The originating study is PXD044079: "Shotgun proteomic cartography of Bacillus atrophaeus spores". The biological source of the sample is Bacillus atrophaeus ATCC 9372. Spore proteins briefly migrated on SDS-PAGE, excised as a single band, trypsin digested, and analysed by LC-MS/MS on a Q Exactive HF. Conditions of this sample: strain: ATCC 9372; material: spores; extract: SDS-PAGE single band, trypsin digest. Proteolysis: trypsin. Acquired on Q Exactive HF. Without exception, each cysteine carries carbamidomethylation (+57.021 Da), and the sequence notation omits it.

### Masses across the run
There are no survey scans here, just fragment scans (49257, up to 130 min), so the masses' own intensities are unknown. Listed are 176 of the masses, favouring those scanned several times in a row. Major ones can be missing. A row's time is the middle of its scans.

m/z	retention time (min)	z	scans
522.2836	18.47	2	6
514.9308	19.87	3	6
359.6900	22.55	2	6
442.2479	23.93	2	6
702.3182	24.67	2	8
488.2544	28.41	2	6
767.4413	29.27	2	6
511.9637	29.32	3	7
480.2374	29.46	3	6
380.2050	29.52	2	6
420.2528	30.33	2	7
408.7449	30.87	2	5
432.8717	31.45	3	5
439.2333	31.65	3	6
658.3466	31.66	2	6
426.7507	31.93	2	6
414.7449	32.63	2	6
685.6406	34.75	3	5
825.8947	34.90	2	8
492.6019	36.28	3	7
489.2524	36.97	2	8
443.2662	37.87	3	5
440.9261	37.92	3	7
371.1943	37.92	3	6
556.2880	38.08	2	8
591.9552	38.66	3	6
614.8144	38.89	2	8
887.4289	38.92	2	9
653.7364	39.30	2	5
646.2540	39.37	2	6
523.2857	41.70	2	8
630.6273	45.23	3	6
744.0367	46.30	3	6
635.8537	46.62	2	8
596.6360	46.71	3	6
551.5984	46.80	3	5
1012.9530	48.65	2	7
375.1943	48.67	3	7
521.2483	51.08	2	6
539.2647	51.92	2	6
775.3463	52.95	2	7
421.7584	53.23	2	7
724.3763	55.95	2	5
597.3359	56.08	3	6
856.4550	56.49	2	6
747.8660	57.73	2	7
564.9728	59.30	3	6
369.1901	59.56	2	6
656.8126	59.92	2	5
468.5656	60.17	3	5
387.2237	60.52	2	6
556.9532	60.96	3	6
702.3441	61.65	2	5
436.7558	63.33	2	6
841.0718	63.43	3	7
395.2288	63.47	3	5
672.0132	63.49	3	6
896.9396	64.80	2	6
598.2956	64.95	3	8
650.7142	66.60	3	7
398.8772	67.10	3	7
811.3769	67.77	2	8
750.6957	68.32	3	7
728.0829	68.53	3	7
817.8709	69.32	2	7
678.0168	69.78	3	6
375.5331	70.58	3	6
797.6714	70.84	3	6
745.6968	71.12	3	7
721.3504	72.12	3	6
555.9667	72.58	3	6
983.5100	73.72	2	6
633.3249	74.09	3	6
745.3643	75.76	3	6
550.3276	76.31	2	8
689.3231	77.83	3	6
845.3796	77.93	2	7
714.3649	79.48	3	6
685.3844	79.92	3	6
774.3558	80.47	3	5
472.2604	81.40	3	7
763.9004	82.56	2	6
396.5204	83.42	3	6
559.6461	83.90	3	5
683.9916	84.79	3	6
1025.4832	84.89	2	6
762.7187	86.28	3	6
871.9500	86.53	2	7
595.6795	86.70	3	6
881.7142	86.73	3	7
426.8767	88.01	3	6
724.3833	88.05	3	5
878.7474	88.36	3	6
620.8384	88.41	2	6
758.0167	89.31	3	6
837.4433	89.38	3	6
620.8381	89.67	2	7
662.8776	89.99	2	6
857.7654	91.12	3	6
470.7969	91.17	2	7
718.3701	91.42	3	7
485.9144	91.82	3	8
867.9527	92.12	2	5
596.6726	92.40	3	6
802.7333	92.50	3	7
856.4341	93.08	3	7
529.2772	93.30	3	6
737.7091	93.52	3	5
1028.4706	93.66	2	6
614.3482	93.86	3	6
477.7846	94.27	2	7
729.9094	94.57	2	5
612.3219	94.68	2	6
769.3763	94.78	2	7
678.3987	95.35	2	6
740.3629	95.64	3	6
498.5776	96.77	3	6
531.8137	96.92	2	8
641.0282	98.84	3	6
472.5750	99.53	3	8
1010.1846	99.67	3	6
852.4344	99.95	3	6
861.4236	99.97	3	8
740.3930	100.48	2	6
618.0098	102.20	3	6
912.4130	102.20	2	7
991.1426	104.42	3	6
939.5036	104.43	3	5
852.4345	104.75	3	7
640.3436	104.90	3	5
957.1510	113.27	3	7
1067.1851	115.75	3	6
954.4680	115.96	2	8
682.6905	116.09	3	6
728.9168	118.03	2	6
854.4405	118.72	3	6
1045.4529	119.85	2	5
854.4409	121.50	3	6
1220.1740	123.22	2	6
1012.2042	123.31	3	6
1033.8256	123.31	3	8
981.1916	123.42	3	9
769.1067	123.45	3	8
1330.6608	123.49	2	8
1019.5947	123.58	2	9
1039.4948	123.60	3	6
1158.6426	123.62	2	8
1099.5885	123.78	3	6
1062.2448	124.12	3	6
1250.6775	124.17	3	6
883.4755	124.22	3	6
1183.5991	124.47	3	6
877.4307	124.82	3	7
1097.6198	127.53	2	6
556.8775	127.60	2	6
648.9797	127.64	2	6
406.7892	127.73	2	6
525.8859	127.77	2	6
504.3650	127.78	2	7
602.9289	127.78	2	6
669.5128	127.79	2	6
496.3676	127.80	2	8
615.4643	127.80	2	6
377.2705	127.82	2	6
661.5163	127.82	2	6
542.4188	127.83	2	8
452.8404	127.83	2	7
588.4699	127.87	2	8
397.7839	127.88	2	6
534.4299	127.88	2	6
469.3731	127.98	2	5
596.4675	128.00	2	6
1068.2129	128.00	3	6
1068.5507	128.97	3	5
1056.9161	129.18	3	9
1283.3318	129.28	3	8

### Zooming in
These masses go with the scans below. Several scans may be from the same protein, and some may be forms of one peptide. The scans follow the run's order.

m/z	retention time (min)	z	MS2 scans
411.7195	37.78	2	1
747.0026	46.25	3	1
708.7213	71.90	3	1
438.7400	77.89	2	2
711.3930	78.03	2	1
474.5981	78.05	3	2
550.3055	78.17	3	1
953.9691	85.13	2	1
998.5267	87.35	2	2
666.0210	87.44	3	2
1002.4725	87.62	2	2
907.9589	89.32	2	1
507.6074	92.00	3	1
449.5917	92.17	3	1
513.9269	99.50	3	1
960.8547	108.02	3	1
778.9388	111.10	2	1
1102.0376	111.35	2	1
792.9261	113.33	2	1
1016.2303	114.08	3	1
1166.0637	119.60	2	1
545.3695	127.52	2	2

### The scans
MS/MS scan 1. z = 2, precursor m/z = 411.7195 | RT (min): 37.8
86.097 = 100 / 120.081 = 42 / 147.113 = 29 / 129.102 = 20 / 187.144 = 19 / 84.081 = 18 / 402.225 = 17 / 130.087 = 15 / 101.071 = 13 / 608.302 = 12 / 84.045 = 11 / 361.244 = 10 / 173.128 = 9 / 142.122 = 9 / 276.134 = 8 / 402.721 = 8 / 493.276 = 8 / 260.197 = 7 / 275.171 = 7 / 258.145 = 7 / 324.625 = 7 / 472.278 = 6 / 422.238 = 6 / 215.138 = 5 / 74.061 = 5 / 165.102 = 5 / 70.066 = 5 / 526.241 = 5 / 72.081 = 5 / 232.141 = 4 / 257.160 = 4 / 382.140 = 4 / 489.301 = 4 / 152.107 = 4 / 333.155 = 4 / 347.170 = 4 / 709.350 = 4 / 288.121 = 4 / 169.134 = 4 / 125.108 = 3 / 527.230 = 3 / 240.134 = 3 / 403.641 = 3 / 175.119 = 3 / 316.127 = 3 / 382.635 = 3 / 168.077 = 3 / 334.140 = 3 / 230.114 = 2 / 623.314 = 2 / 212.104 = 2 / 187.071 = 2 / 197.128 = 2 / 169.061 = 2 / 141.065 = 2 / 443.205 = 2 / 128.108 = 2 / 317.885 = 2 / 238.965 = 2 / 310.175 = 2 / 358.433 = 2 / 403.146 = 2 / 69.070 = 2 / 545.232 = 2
Interpretation: LTDAFQK
Confidence: 90%
Source protein: beta-N-acetylhexosaminidase (BATR1942_19470, A0ABM5M3L6)
Interpreted peaks:
147.113: y1
275.171: y2
422.238: y3
493.276: y4
608.302: y5
709.350: y6
215.138: b2
129.102: y1-H2O
130.087: y1-NH3
257.160: y2-H2O
258.145: y2-NH3
197.128: b2-H2O
187.144: a2
187.071: internal DA
276.134: internal FQ
288.121: internal TDA
334.140: internal DAF
347.170: internal AFQ
74.061: imm(T)
84.045: imm(Q-NH3)
84.081: imm(K-NH3)
86.097: imm(L/I)
101.071: imm(Q)
120.081: imm(F)

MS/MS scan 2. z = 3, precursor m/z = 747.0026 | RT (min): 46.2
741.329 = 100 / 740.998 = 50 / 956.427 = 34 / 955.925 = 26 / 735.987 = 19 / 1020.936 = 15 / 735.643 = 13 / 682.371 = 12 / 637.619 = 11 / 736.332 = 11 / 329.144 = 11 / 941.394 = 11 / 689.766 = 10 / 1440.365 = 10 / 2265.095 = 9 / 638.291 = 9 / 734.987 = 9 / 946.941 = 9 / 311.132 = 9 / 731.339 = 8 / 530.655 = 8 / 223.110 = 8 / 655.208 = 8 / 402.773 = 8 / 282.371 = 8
Interpretation: no reliable match

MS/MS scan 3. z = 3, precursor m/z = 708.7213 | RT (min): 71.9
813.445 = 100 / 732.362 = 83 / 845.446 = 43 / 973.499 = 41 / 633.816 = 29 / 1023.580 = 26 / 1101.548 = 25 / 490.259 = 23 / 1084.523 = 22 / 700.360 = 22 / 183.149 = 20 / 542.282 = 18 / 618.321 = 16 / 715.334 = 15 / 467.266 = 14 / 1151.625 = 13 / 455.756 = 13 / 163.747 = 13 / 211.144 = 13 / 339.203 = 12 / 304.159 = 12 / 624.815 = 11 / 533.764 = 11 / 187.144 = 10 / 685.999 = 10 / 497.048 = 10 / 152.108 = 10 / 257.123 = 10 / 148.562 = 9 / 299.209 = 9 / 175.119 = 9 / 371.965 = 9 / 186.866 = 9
Interpretation: KAVTQGDIPLQQINQSVER
Confidence: 99%
Source protein: beta-N-acetylhexosaminidase (BATR1942_19470, A0ABM5M3L6)
Interpreted peaks:
175.119: y1
304.159: y2
490.259: y4
618.321: y5
732.362: y6
845.446: y7
973.499: y8
1101.548: y9
299.209: b3
700.360: b7
813.445: b8
455.756: b9²⁺
1023.580: b10
1151.625: b11
715.334: y6-NH3
1084.523: y9-NH3
542.282: y9-H2O²⁺
183.149: internal IP-CO
211.144: internal IP
257.123: internal QQ
339.203: internal PLQ

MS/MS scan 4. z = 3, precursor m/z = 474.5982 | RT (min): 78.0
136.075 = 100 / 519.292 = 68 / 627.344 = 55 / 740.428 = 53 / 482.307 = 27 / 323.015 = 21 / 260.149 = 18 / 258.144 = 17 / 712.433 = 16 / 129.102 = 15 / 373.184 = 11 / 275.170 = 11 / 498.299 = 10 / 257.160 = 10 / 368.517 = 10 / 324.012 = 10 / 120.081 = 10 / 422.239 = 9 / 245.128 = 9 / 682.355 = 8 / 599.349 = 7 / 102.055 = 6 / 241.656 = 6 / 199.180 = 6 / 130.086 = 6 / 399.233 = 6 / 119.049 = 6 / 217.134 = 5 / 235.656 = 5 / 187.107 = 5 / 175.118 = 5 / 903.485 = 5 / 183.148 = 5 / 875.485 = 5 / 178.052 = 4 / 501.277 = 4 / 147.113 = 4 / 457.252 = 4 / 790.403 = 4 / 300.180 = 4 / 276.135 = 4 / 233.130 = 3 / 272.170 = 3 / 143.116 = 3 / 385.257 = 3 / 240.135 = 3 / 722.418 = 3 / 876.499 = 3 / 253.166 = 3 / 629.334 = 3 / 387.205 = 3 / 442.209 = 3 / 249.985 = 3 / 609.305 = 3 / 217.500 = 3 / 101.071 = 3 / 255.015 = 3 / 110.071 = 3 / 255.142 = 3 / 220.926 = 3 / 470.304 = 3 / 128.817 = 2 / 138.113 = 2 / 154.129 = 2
Interpretation: LREVELYPFQK
Confidence: 99%
Source protein: beta-N-acetylhexosaminidase (BATR1942_19470, A0ABM5M3L6)
Interpreted peaks:
147.113: y1
275.170: y2
422.239: y3
519.292: y4
260.149: y4²⁺
682.355: y5
399.233: b3
498.299: b4
627.344: b5
740.428: b6
903.485: b7
129.102: y1-H2O
130.086: y1-NH3
257.160: y2-H2O
258.144: y2-NH3
501.277: y4-H2O
253.166: b2-NH3
722.418: b6-H2O
629.334: b10-H2O²⁺
470.304: a4
599.349: a5
712.433: a6
217.134: internal PF-CO
245.128: internal PF
276.135: internal FQ
373.184: internal PFQ
101.071: imm(Q)
102.055: imm(E)
120.081: imm(F)
136.075: imm(Y)

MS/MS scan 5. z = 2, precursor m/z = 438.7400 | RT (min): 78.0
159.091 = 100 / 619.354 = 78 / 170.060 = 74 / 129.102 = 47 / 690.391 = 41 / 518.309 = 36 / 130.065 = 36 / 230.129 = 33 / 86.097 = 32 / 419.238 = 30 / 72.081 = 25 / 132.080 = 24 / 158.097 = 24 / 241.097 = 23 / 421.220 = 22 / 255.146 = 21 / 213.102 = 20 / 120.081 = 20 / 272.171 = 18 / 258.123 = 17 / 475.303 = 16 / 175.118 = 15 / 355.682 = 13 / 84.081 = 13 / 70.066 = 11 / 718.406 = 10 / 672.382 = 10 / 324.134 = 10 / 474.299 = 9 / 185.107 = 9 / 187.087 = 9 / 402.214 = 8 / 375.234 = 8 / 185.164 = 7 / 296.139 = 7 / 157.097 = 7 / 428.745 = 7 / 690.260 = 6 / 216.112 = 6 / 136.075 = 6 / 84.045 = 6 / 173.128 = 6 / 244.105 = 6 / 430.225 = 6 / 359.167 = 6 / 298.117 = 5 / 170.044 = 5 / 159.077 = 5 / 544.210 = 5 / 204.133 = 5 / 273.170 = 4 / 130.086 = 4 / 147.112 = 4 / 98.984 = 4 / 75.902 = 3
Interpretation: WATVFPR
Confidence: 99%
Source protein: beta-N-acetylhexosaminidase (BATR1942_19470, A0ABM5M3L6)
Interpreted peaks:
175.118: y1
272.171: y2
419.238: y3
518.309: y4
619.354: y5
690.391: y6
258.123: b2
359.167: b3
255.146: y2-NH3
402.214: y3-NH3
672.382: y6-H2O
230.129: a2
430.225: precursor-NH3²⁺
70.066: imm(P)
72.081: imm(V)
120.081: imm(F)
159.091: imm(W)

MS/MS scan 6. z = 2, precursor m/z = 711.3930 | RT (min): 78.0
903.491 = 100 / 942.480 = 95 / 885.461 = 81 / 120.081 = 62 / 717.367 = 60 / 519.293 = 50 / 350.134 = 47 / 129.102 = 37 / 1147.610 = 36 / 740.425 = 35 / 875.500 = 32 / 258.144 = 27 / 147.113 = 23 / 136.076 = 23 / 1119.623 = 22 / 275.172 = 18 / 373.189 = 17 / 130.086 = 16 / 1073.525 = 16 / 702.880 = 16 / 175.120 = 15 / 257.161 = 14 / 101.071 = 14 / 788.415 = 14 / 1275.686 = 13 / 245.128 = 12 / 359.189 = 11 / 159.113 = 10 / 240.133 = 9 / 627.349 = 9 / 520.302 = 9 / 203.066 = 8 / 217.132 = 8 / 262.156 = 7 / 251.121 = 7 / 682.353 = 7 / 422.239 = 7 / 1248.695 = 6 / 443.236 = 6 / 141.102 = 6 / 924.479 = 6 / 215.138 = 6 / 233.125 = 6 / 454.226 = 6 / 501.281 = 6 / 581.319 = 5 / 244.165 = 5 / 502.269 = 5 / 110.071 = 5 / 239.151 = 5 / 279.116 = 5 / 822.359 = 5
The same neutral mass as scan 4, at another charge and at about the same time. Recurring here: scan 4's b5, b6, b7, y1, y2, y3, y4 and y5.
Interpretation: LREVELYPFQK
Confidence: 99%
Source protein: beta-N-acetylhexosaminidase (BATR1942_19470, A0ABM5M3L6)
Interpreted peaks:
147.113: y1
275.172: y2
422.239: y3
519.293: y4
682.353: y5
924.479: y7
627.349: b5
740.425: b6
903.491: b7
1147.610: b9
1275.686: b10
129.102: y1-H2O
130.086: y1-NH3
257.161: y2-H2O
258.144: y2-NH3
501.281: y4-H2O
502.269: y4-NH3
454.226: y7-NH3²⁺
875.500: a7
1119.623: a9
702.880: precursor-NH3²⁺
217.132: internal PF-CO
245.128: internal PF
373.189: internal PFQ
101.071: imm(Q)
120.081: imm(F)
136.076: imm(Y)
Probably mixed in: SDFMGPAPMSQVR, charge 2, m/z 711.83; its peaks: y1 175.120, b2 203.066, b3 350.134, y6 717.367, y8 885.461, y9 942.480, y10 1073.525

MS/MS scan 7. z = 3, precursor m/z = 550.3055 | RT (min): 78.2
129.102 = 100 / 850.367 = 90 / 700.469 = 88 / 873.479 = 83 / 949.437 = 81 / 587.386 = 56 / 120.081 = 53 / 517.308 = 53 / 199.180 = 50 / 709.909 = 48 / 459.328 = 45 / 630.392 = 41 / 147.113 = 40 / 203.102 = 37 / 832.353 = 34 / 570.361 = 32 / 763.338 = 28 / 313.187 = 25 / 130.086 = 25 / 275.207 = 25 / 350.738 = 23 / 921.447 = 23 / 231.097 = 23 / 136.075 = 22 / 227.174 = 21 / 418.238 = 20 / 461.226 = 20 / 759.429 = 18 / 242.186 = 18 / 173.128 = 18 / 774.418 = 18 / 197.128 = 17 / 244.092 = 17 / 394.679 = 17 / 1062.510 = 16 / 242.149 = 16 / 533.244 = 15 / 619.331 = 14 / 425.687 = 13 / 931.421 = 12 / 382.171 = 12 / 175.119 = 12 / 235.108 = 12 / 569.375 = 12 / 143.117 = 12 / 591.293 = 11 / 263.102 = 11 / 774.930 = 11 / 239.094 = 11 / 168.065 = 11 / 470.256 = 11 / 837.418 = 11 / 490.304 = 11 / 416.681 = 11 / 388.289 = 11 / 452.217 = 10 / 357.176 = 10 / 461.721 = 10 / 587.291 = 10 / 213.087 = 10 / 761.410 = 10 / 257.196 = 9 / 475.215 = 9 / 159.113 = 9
Interpretation: TENRFDSVLQALKK
Confidence: 99%
Source protein: beta-N-acetylhexosaminidase (BATR1942_19470, A0ABM5M3L6)
Interpreted peaks:
147.113: y1
275.207: y2
388.289: y3
459.328: y4
587.386: y5
700.469: y6
350.738: y6²⁺
709.909: y12²⁺
231.097: b2
763.338: b6
382.171: b6²⁺
850.367: b7
425.687: b7²⁺
949.437: b8
1062.510: b9
129.102: y1-H2O
130.086: y1-NH3
257.196: y2-H2O
570.361: y5-NH3
213.087: b2-H2O
832.353: b7-H2O
416.681: b7-H2O²⁺
931.421: b8-H2O
203.102: a2
235.108: internal FD-CO
242.149: internal LQ
242.186: internal LK
244.092: internal EN
263.102: internal FD
313.187: internal LQA
533.244: internal NRFD
120.081: imm(F)

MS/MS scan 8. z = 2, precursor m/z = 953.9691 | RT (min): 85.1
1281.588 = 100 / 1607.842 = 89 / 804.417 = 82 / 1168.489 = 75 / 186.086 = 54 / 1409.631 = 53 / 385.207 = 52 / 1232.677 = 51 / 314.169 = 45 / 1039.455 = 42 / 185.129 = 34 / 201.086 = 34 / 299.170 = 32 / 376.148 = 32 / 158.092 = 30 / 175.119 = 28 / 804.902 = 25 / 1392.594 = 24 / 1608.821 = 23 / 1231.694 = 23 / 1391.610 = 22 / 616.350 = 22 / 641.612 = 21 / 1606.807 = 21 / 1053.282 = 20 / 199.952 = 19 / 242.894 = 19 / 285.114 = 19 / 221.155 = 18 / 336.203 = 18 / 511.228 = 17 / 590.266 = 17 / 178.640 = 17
Interpretation: LAEALQLENTSFYHDR
Confidence: 99%
Source protein: Ribosomal RNA small subunit methyltransferase G (gidB, A0ABM5M3D8)
Interpreted peaks:
175.119: y1
590.266: y4
1039.455: y8
1168.489: y9
1281.588: y10
1409.631: y11
185.129: b2
314.169: b3
385.207: b4
158.092: y1-NH3
511.228: y8-H2O²⁺
1391.610: y11-H2O
1392.594: y11-NH3
201.086: internal AE

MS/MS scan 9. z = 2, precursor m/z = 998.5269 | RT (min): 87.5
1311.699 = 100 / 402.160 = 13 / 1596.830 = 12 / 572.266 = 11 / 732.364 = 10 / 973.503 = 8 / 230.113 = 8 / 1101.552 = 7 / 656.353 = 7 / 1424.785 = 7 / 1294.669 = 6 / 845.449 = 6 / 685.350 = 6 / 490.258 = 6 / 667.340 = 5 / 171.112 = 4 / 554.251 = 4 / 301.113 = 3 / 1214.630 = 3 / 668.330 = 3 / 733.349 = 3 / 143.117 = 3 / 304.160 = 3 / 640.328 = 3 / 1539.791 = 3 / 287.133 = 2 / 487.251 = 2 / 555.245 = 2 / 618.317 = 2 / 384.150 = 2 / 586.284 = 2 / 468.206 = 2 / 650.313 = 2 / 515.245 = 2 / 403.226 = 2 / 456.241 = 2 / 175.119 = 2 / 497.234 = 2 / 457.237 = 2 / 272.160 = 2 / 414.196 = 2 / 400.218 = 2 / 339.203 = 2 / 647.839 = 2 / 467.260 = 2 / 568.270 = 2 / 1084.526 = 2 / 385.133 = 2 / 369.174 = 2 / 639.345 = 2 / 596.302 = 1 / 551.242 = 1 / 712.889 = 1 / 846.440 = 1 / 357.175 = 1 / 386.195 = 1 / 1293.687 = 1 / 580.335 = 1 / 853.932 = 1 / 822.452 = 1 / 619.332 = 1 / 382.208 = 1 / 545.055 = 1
Against scan 3, this peptide measures about 128.10 Da lighter. Shared peaks include scan 3's y1, y2, y4, y5, y6, y7, y8 and y9. Shifted by that mass: scan 3's b3 to 171.112 (b2 here), b7 to 572.266 (b6 here), b8 to 685.350 (b7 here).
Interpretation: AVTQGDIPLQQINQSVER
Confidence: 99%
Source protein: beta-N-acetylhexosaminidase (BATR1942_19470, A0ABM5M3L6)
Interpreted peaks:
175.119: y1
304.160: y2
403.226: y3
490.258: y4
618.317: y5
732.364: y6
845.449: y7
973.503: y8
1101.552: y9
1214.630: y10
1311.699: y11
656.353: y11²⁺
1424.785: y12
712.889: y12²⁺
1539.791: y13
1596.830: y14
171.112: b2
272.160: b3
400.218: b4
457.237: b5
572.266: b6
685.350: b7
287.133: y2-NH3
1084.526: y9-NH3
1293.687: y11-H2O
1294.669: y11-NH3
647.839: y11-NH3²⁺
853.932: y15-H2O²⁺
382.208: b4-H2O
554.251: b6-H2O
555.245: b6-NH3
667.340: b7-H2O
668.330: b7-NH3
143.117: a2
230.113: internal TQ
301.113: internal QGD
339.203: internal PLQ
402.160: internal TQGD
414.196: internal QGDI
467.260: internal PLQQ

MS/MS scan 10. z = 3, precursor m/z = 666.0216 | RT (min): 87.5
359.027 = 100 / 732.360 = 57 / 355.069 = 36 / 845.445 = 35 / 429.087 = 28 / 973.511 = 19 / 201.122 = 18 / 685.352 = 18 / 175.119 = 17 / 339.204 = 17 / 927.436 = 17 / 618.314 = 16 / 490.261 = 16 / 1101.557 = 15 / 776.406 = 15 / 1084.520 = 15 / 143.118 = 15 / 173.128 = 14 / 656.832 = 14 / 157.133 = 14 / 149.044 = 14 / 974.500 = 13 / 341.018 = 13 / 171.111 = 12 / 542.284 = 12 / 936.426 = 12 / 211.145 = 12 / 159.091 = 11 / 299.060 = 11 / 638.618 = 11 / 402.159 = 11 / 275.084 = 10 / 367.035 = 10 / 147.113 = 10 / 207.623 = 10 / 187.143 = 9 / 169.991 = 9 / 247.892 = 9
The same neutral mass as scan 9, at another charge and at about the same time. Recurring here: that scan's b7, y1, y4, y5, y6, y7, y8 and y9.
Interpretation: AVTQGDIPLQQINQSVER
Confidence: 99%
Source protein: beta-N-acetylhexosaminidase (BATR1942_19470, A0ABM5M3L6)
Interpreted peaks:
175.119: y1
490.261: y4
618.314: y5
732.360: y6
845.445: y7
973.511: y8
1101.557: y9
171.111: b2
685.352: b7
1084.520: y9-NH3
542.284: y9-H2O²⁺
143.118: a2
339.204: internal PLQ
402.159: internal TQGD

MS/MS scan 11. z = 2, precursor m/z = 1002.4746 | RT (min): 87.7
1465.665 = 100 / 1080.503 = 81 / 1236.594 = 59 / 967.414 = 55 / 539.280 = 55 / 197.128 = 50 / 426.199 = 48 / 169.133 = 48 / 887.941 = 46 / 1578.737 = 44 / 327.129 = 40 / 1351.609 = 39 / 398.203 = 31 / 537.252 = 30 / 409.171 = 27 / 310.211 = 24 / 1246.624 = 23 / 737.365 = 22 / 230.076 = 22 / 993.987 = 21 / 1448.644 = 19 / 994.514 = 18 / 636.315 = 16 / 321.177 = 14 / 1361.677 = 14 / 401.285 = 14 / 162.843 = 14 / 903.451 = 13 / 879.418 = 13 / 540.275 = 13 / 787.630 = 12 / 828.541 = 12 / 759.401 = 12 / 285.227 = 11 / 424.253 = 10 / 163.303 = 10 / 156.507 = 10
Interpretation: NDPVINDGVIDDTVTDSSK
Confidence: 99%
Source protein: beta-N-acetylhexosaminidase (BATR1942_19470, A0ABM5M3L6)
Interpreted peaks:
321.177: y3
537.252: y5
636.315: y6
737.365: y7
967.414: y9
1080.503: y10
1236.594: y12
1351.609: y13
1465.665: y14
1578.737: y15
887.941: y17²⁺
230.076: b2
327.129: b3
426.199: b4
539.280: b5
1448.644: y14-NH3
879.418: y17-NH3²⁺
409.171: b4-NH3
398.203: a4
169.133: internal PV-CO
197.128: internal PV
310.211: internal PVI
424.253: internal PVIN

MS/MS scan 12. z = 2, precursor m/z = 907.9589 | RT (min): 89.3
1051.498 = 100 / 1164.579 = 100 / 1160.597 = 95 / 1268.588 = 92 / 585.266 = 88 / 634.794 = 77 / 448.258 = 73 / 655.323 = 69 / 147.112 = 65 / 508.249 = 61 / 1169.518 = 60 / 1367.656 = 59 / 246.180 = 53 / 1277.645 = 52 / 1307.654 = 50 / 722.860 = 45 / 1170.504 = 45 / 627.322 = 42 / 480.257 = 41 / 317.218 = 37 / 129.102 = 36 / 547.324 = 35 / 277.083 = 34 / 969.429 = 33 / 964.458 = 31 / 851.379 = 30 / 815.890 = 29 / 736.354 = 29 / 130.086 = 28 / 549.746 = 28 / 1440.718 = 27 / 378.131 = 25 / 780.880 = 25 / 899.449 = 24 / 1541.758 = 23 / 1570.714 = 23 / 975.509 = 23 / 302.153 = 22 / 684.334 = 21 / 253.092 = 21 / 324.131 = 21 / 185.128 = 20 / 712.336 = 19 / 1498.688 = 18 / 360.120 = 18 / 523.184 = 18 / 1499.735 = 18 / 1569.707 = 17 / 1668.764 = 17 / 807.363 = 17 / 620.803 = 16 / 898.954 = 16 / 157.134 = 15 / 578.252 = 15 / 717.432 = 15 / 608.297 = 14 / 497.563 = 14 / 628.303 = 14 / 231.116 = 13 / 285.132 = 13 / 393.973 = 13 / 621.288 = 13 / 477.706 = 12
Interpretation: AIADHFGQEEAVVMAVK
Confidence: 99%
Source protein: beta-N-acetylhexosaminidase (BATR1942_19470, A0ABM5M3L6)
Interpreted peaks:
147.112: y1
246.180: y2
317.218: y3
448.258: y4
547.324: y5
717.432: y7
975.509: y9
1160.597: y11
1307.654: y12
722.860: y13²⁺
815.890: y15²⁺
185.128: b2
508.249: b5
655.323: b6
712.336: b7
969.429: b9
549.746: b10²⁺
1169.518: b11
585.266: b11²⁺
1268.588: b12
634.794: b12²⁺
1367.656: b13
684.334: b13²⁺
1498.688: b14
1569.707: b15
129.102: y1-H2O
130.086: y1-NH3
1541.758: y14-H2O
157.134: a2
480.257: a5
627.322: a6
898.954: precursor-H2O²⁺
899.449: precursor-NH3²⁺
231.116: internal VM
253.092: internal DH
285.132: internal HF
302.153: internal VMA
324.131: internal ADH
1570.714: b15+i

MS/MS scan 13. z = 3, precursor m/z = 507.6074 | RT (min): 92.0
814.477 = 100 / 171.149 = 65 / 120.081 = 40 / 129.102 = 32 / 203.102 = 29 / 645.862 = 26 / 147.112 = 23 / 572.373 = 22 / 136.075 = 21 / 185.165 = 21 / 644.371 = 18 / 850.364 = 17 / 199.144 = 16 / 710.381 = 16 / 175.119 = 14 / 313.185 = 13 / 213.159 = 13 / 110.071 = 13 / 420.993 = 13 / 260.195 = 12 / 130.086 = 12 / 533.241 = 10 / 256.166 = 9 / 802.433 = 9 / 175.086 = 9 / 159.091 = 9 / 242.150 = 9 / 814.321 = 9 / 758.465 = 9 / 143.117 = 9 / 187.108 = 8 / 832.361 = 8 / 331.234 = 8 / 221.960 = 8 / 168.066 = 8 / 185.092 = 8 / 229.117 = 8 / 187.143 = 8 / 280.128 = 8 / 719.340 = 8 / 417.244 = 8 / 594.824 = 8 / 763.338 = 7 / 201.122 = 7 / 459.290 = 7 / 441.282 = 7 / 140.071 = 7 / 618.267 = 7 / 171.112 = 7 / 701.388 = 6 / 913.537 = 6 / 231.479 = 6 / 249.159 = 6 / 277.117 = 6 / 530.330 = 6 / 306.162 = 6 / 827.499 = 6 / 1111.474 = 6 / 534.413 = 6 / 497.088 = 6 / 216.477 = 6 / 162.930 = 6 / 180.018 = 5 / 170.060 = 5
Against scan 7, the neutral mass is about 128.09 Da lighter. Recurring here: that scan's b6, b7 and y1. Shifted by that mass, divided by the ion's charge: that scan's y3 to 260.195 (y2 here), y4 to 331.234 (y3 here), y5 to 459.290 (y4 here), y6 to 572.373 (y5 here), y12²⁺ to 645.862 (y11²⁺ here).
Interpretation: TENRFDSVLQALK
Confidence: 99%
Source protein: beta-N-acetylhexosaminidase (BATR1942_19470, A0ABM5M3L6)
Interpreted peaks:
147.112: y1
260.195: y2
331.234: y3
459.290: y4
572.373: y5
758.465: y7
645.862: y11²⁺
710.381: y12²⁺
763.338: b6
850.364: b7
129.102: y1-H2O
130.086: y1-NH3
441.282: y4-H2O
832.361: b7-H2O
203.102: a2
313.185: internal LQA
533.241: internal NRFD
120.081: imm(F)

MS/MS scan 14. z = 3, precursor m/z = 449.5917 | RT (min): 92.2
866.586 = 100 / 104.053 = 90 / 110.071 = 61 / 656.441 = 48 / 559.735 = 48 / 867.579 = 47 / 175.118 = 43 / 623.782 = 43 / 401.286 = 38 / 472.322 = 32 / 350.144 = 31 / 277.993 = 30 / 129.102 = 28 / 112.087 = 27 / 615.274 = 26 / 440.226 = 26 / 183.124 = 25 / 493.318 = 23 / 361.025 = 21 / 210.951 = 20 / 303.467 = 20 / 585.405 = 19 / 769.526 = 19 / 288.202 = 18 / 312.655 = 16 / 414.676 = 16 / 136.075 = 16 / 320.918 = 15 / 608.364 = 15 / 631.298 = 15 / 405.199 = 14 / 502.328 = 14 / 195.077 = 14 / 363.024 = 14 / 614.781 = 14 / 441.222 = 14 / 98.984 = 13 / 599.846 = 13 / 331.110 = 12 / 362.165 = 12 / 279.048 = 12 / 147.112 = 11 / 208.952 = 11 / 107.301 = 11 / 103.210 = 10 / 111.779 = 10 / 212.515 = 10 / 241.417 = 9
Interpretation: MPDHPLALALIR
Confidence: 99%
Source protein: Threonylcarbamoyl-AMP synthase (BATR1942_16435, A0ABM5M256)
Interpreted peaks:
175.118: y1
288.202: y2
401.286: y3
472.322: y4
585.405: y5
656.441: y6
769.526: y7
866.586: y8
502.328: y9²⁺
608.364: y11²⁺
599.846: y11-NH3²⁺
350.144: internal PDH
104.053: imm(M)
110.071: imm(H)
112.087: imm(R-NH3)

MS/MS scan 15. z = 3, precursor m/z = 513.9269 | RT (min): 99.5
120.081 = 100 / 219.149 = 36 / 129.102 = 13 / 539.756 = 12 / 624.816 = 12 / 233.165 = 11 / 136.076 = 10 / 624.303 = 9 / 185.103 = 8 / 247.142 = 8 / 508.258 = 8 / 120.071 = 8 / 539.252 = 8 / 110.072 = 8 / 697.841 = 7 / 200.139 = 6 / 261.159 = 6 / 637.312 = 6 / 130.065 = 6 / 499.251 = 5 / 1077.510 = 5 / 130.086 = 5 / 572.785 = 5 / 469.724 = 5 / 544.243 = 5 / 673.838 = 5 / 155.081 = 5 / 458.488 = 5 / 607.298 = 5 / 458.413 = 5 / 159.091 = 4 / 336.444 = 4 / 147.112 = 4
Interpretation: no reliable match

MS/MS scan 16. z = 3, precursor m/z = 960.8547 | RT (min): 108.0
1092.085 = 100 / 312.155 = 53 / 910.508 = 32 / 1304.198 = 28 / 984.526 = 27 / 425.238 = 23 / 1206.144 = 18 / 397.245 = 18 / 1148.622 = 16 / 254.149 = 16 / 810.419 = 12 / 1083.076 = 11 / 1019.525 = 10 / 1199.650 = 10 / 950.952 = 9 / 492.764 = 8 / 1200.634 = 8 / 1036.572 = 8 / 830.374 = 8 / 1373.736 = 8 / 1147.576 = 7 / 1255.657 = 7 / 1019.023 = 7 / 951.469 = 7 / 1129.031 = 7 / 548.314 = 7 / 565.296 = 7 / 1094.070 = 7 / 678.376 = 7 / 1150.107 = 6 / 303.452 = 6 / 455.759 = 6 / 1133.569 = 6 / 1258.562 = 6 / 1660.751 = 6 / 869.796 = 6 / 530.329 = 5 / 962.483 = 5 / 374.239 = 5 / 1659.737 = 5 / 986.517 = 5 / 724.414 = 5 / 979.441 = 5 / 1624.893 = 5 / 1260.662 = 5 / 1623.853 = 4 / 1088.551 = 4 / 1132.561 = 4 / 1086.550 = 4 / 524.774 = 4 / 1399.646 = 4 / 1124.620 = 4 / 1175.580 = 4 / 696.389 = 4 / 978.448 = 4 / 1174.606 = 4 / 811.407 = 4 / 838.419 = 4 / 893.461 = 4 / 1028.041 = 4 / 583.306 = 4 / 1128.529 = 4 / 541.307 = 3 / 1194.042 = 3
Interpretation: GTLPVDIPSVTRPGDILYPYGHGVNLK with an M+2 precursor
Confidence: 90%
Source protein: beta-N-acetylhexosaminidase (BATR1942_19470, A0ABM5M3L6)
Interpreted peaks:
374.239: y3
530.329: y5
724.414: y7
984.526: y9
492.764: y9²⁺
1147.576: y10
1260.662: y11
1373.736: y12
1092.085: y20²⁺
1148.622: y21²⁺
1206.144: y22²⁺
1255.657: y23²⁺
1304.198: y24²⁺
869.796: y24³⁺
583.306: b6
696.389: b7
1083.076: y20-H2O²⁺
254.149: b3-H2O
565.296: b6-H2O
678.376: b7-H2O
312.155: internal PVD
397.245: internal IPSV
425.238: internal LPVD
541.307: internal PSVTR

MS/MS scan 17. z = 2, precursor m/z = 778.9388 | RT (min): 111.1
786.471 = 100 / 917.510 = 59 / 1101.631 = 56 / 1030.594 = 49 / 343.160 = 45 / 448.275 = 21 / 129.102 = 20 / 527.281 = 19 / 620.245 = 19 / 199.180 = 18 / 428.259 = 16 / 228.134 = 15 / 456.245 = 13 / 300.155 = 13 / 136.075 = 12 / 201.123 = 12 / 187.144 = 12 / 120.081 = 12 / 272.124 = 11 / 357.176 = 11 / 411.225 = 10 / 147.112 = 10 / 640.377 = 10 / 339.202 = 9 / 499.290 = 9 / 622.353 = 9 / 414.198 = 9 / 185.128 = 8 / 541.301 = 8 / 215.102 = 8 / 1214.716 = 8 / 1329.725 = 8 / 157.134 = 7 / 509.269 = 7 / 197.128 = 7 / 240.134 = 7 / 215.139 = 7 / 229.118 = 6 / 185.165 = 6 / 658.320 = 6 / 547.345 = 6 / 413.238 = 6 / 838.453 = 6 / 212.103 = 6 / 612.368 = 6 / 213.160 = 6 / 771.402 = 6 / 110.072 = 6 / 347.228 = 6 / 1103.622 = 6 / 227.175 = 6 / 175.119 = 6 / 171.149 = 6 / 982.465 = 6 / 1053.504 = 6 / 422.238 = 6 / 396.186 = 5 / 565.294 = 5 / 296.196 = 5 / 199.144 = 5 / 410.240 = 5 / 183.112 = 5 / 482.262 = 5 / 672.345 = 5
Interpretation: AGVDIALMPAAVTSLK
Confidence: 99%
Source protein: beta-N-acetylhexosaminidase (BATR1942_19470, A0ABM5M3L6)
Interpreted peaks:
147.112: y1
347.228: y3
448.275: y4
547.345: y5
786.471: y8
917.510: y9
1030.594: y10
1101.631: y11
1214.716: y12
228.134: b3
343.160: b4
456.245: b5
527.281: b6
771.402: b8
129.102: y1-H2O
509.269: b6-H2O
622.353: b7-H2O
499.290: a6
157.134: internal IA-CO
183.112: internal VT-H2O
185.128: internal IA
201.123: internal VT
215.102: internal VD
229.118: internal DI
240.134: internal PAA
272.124: internal GVD
300.155: internal DIA
339.202: internal PAAV
413.238: internal DIAL

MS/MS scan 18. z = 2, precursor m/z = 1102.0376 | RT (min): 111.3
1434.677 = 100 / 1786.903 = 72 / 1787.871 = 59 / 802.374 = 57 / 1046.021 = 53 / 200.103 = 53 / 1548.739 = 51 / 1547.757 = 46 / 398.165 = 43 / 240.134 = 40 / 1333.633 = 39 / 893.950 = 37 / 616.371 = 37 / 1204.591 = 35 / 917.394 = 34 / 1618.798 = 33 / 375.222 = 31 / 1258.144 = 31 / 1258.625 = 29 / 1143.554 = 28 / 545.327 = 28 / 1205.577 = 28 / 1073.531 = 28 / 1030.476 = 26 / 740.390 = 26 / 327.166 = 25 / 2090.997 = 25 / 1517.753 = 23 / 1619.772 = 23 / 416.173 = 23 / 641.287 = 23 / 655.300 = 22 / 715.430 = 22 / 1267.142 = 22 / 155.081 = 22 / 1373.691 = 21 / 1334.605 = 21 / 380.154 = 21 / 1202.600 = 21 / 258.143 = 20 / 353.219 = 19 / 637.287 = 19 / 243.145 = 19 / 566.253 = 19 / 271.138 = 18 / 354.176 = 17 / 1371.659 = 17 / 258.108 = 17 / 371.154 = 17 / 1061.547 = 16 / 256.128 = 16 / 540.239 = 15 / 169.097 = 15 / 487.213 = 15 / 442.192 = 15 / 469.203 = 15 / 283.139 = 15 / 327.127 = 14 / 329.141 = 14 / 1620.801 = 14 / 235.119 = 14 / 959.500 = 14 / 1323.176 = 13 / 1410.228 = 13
Interpretation: EGAASPAALTEMNDEVAGLVEK with an M+1 precursor
Confidence: 99%
Source protein: beta-N-acetylhexosaminidase (BATR1942_19470, A0ABM5M3L6)
Interpreted peaks:
375.222: y3
545.327: y5
616.371: y6
715.430: y7
959.500: y9
1073.531: y10
1204.591: y11
1333.633: y12
1434.677: y13
1547.757: y14
1618.798: y15
1786.903: y17
893.950: y17²⁺
258.108: b3
329.141: b4
416.173: b5
655.300: b8
258.143: y2-H2O
398.165: b5-H2O
566.253: b7-H2O
637.287: b8-H2O
200.103: internal GAA
240.134: internal PAA
256.128: internal ASP
327.166: internal AASP
353.219: internal PAAL

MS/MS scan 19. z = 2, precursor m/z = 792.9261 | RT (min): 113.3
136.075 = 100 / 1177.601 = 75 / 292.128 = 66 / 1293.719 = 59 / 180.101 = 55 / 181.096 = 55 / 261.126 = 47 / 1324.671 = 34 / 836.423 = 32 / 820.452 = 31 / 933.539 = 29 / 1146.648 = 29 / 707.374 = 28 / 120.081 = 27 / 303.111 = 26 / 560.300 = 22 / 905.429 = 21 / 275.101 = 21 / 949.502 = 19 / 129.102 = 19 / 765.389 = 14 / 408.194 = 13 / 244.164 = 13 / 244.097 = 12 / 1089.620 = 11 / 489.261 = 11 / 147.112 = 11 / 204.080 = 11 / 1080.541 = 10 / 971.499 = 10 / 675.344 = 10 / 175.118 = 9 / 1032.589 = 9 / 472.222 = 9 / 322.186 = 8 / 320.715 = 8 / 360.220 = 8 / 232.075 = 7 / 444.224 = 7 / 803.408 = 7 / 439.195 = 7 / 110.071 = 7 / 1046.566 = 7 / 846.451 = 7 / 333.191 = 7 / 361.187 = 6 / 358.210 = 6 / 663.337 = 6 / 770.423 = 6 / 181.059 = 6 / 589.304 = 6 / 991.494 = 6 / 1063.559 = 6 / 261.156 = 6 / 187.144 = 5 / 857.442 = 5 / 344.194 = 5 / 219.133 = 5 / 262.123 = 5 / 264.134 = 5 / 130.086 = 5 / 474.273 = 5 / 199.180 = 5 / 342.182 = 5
Interpretation: YQFGGVILFAENVK
Confidence: 99%
Source protein: beta-N-acetylhexosaminidase (BATR1942_19470, A0ABM5M3L6)
Interpreted peaks:
147.112: y1
360.220: y3
489.261: y4
560.300: y5
707.374: y6
820.452: y7
933.539: y8
1032.589: y9
1089.620: y10
1146.648: y11
1293.719: y12
292.128: b2
439.195: b3
765.389: b7
129.102: y1-H2O
130.086: y1-NH3
275.101: b2-NH3
264.134: a2
361.187: internal FGGV
120.081: imm(F)
136.075: imm(Y)
Probably mixed in: IM[Oxidation]FPMIATVNEFR, charge 2, m/z 792.90; its peaks: y1 175.118, b2 261.126, y2 322.186, b3 408.194, y7 836.423, y8 949.502, y9 1080.541, y10 1177.601, y11 1324.671

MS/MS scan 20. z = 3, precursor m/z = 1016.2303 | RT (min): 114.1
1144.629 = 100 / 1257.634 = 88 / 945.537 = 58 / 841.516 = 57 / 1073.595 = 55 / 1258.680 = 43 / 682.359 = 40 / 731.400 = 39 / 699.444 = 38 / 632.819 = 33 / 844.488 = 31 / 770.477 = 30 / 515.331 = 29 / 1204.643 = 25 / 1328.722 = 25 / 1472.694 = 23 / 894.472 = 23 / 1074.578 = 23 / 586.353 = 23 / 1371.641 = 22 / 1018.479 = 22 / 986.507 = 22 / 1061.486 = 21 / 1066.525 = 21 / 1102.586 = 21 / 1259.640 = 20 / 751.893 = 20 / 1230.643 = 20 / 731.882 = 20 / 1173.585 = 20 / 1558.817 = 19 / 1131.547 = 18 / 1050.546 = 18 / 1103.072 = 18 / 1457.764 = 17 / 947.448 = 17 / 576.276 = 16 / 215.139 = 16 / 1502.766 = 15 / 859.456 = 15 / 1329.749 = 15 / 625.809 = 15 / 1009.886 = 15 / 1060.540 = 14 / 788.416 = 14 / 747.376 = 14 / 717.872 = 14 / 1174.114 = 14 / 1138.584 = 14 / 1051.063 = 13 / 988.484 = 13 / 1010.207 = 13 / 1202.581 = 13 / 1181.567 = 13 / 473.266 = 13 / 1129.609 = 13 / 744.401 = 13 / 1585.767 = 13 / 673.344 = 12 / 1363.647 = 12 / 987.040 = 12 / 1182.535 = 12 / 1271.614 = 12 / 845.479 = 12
Interpretation: KGSSILIAAPYKEQ[Deamidated]TEAIAQTITDLVQR with an M+1 precursor
Confidence: 90%
Source protein: beta-N-acetylhexosaminidase (BATR1942_19470, A0ABM5M3L6)
Interpreted peaks:
515.331: y4
731.400: y6
844.488: y7
945.537: y8
1073.595: y9
1144.629: y10
1558.817: y14
1103.072: y19²⁺
1138.584: y20²⁺
1174.114: y21²⁺
1230.643: y22²⁺
473.266: b5
586.353: b6
699.444: b7
770.477: b8
841.516: b9
744.401: b14²⁺
859.456: b16²⁺
987.040: b19²⁺
1051.063: b20²⁺
1129.609: y20-H2O²⁺
1257.634: b24-NH3²⁺
1009.886: precursor-H2O³⁺
1010.207: precursor-NH3³⁺
215.139: internal TI

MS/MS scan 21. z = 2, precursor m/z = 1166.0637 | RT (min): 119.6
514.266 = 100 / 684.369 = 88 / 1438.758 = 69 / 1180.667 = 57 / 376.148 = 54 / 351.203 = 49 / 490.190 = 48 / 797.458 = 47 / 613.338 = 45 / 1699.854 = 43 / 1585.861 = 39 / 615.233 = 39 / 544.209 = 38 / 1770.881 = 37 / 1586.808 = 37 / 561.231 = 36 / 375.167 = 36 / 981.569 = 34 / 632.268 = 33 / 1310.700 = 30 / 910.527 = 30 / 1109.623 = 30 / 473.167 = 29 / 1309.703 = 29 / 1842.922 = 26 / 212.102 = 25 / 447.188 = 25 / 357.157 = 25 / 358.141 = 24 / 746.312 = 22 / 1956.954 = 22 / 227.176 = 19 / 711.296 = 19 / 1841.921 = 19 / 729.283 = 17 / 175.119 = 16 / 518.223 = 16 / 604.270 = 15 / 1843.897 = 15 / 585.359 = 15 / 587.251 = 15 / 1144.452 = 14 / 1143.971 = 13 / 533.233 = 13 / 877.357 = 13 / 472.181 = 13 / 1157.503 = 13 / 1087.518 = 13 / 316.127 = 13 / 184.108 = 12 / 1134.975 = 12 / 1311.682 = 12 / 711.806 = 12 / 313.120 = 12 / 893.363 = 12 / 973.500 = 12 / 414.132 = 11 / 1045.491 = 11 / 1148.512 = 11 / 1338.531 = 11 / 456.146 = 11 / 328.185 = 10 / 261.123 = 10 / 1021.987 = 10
Interpretation: NPYDAANFEEAQALIAVYGFK
Confidence: 99%
Source protein: beta-N-acetylhexosaminidase (BATR1942_19470, A0ABM5M3L6)
Interpreted peaks:
351.203: y3
514.266: y4
613.338: y5
684.369: y6
797.458: y7
910.527: y8
981.569: y9
1109.623: y10
1180.667: y11
1309.703: y12
1438.758: y13
1699.854: y15
1770.881: y16
1841.921: y17
1956.954: y18
212.102: b2
375.167: b3
490.190: b4
561.231: b5
632.268: b6
746.312: b7
893.363: b8
357.157: b3-H2O
358.141: b3-NH3
472.181: b4-H2O
473.167: b4-NH3
544.209: b5-NH3
615.233: b6-NH3
729.283: b7-NH3
184.108: a2
533.233: a5
604.270: a6
227.176: internal LI
261.123: internal PY
376.148: internal PYD
447.188: internal PYDA
518.223: internal PYDAA
1310.700: y12+i
1842.922: y17+i

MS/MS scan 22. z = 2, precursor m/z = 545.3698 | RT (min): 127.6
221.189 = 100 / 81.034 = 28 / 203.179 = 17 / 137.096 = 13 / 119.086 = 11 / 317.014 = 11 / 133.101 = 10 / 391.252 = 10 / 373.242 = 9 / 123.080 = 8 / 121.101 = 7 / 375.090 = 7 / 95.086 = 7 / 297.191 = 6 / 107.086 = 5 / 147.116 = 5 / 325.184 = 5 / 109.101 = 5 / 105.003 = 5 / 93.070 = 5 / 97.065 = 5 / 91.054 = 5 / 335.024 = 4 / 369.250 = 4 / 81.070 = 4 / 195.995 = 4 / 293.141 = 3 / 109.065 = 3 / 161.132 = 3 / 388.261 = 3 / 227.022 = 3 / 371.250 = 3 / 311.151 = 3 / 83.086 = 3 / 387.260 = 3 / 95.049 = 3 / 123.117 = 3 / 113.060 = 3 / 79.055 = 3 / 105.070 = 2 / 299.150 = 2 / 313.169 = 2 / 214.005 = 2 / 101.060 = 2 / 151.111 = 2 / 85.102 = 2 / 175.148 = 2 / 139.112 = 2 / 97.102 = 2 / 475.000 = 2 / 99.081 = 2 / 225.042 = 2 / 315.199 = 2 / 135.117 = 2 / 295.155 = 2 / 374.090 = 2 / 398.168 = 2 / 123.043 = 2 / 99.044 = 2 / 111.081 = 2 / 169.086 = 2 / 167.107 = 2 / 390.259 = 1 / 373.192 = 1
Interpretation: none found

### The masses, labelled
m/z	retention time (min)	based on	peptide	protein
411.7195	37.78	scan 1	LTDAFQK	beta-N-acetylhexosaminidase (A0ABM5M3L6)
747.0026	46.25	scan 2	unknown	-
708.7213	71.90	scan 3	KAVTQGDIPLQQINQSVER	beta-N-acetylhexosaminidase (A0ABM5M3L6)
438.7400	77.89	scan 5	WATVFPR	beta-N-acetylhexosaminidase (A0ABM5M3L6)
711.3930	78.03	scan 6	LREVELYPFQK	beta-N-acetylhexosaminidase (A0ABM5M3L6)
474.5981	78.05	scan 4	LREVELYPFQK	beta-N-acetylhexosaminidase (A0ABM5M3L6)
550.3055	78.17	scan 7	TENRFDSVLQALKK	beta-N-acetylhexosaminidase (A0ABM5M3L6)
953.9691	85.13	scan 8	LAEALQLENTSFYHDR	gidB
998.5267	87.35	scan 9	AVTQGDIPLQQINQSVER	beta-N-acetylhexosaminidase (A0ABM5M3L6)
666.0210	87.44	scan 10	AVTQGDIPLQQINQSVER	beta-N-acetylhexosaminidase (A0ABM5M3L6)
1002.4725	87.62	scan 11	NDPVINDGVIDDTVTDSSK	beta-N-acetylhexosaminidase (A0ABM5M3L6)
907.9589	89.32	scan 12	AIADHFGQEEAVVMAVK	beta-N-acetylhexosaminidase (A0ABM5M3L6)
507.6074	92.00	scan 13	TENRFDSVLQALK	beta-N-acetylhexosaminidase (A0ABM5M3L6)
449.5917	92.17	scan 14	MPDHPLALALIR	Threonylcarbamoyl-AMP synthase (A0ABM5M256)
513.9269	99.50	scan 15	unknown	-
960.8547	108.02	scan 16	GTLPVDIPSVTRPGDILYPYGHGVNLK with an M+2 precursor	beta-N-acetylhexosaminidase (A0ABM5M3L6)
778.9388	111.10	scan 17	AGVDIALMPAAVTSLK	beta-N-acetylhexosaminidase (A0ABM5M3L6)
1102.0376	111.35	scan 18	EGAASPAALTEMNDEVAGLVEK with an M+1 precursor	beta-N-acetylhexosaminidase (A0ABM5M3L6)
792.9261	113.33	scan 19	YQFGGVILFAENVK	beta-N-acetylhexosaminidase (A0ABM5M3L6)
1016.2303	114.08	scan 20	KGSSILIAAPYKEQ[Deamidated]TEAIAQTITDLVQR with an M+1 precursor	beta-N-acetylhexosaminidase (A0ABM5M3L6)
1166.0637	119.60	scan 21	NPYDAANFEEAQALIAVYGFK	beta-N-acetylhexosaminidase (A0ABM5M3L6)
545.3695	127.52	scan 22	unknown	-

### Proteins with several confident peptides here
- Scans 1, 3, 4, 5, 6, 7, 9, 10, 11, 12, 13, 16, 17, 18, 19, 20 and 21: 15 peptides of beta-N-acetylhexosaminidase (BATR1942_19470, A0ABM5M3L6). These scans cover residues 62-97, 105-111, 247-257, 324-388, 451-478, 519-544, 564-584 and 611-637 of its 642 residues.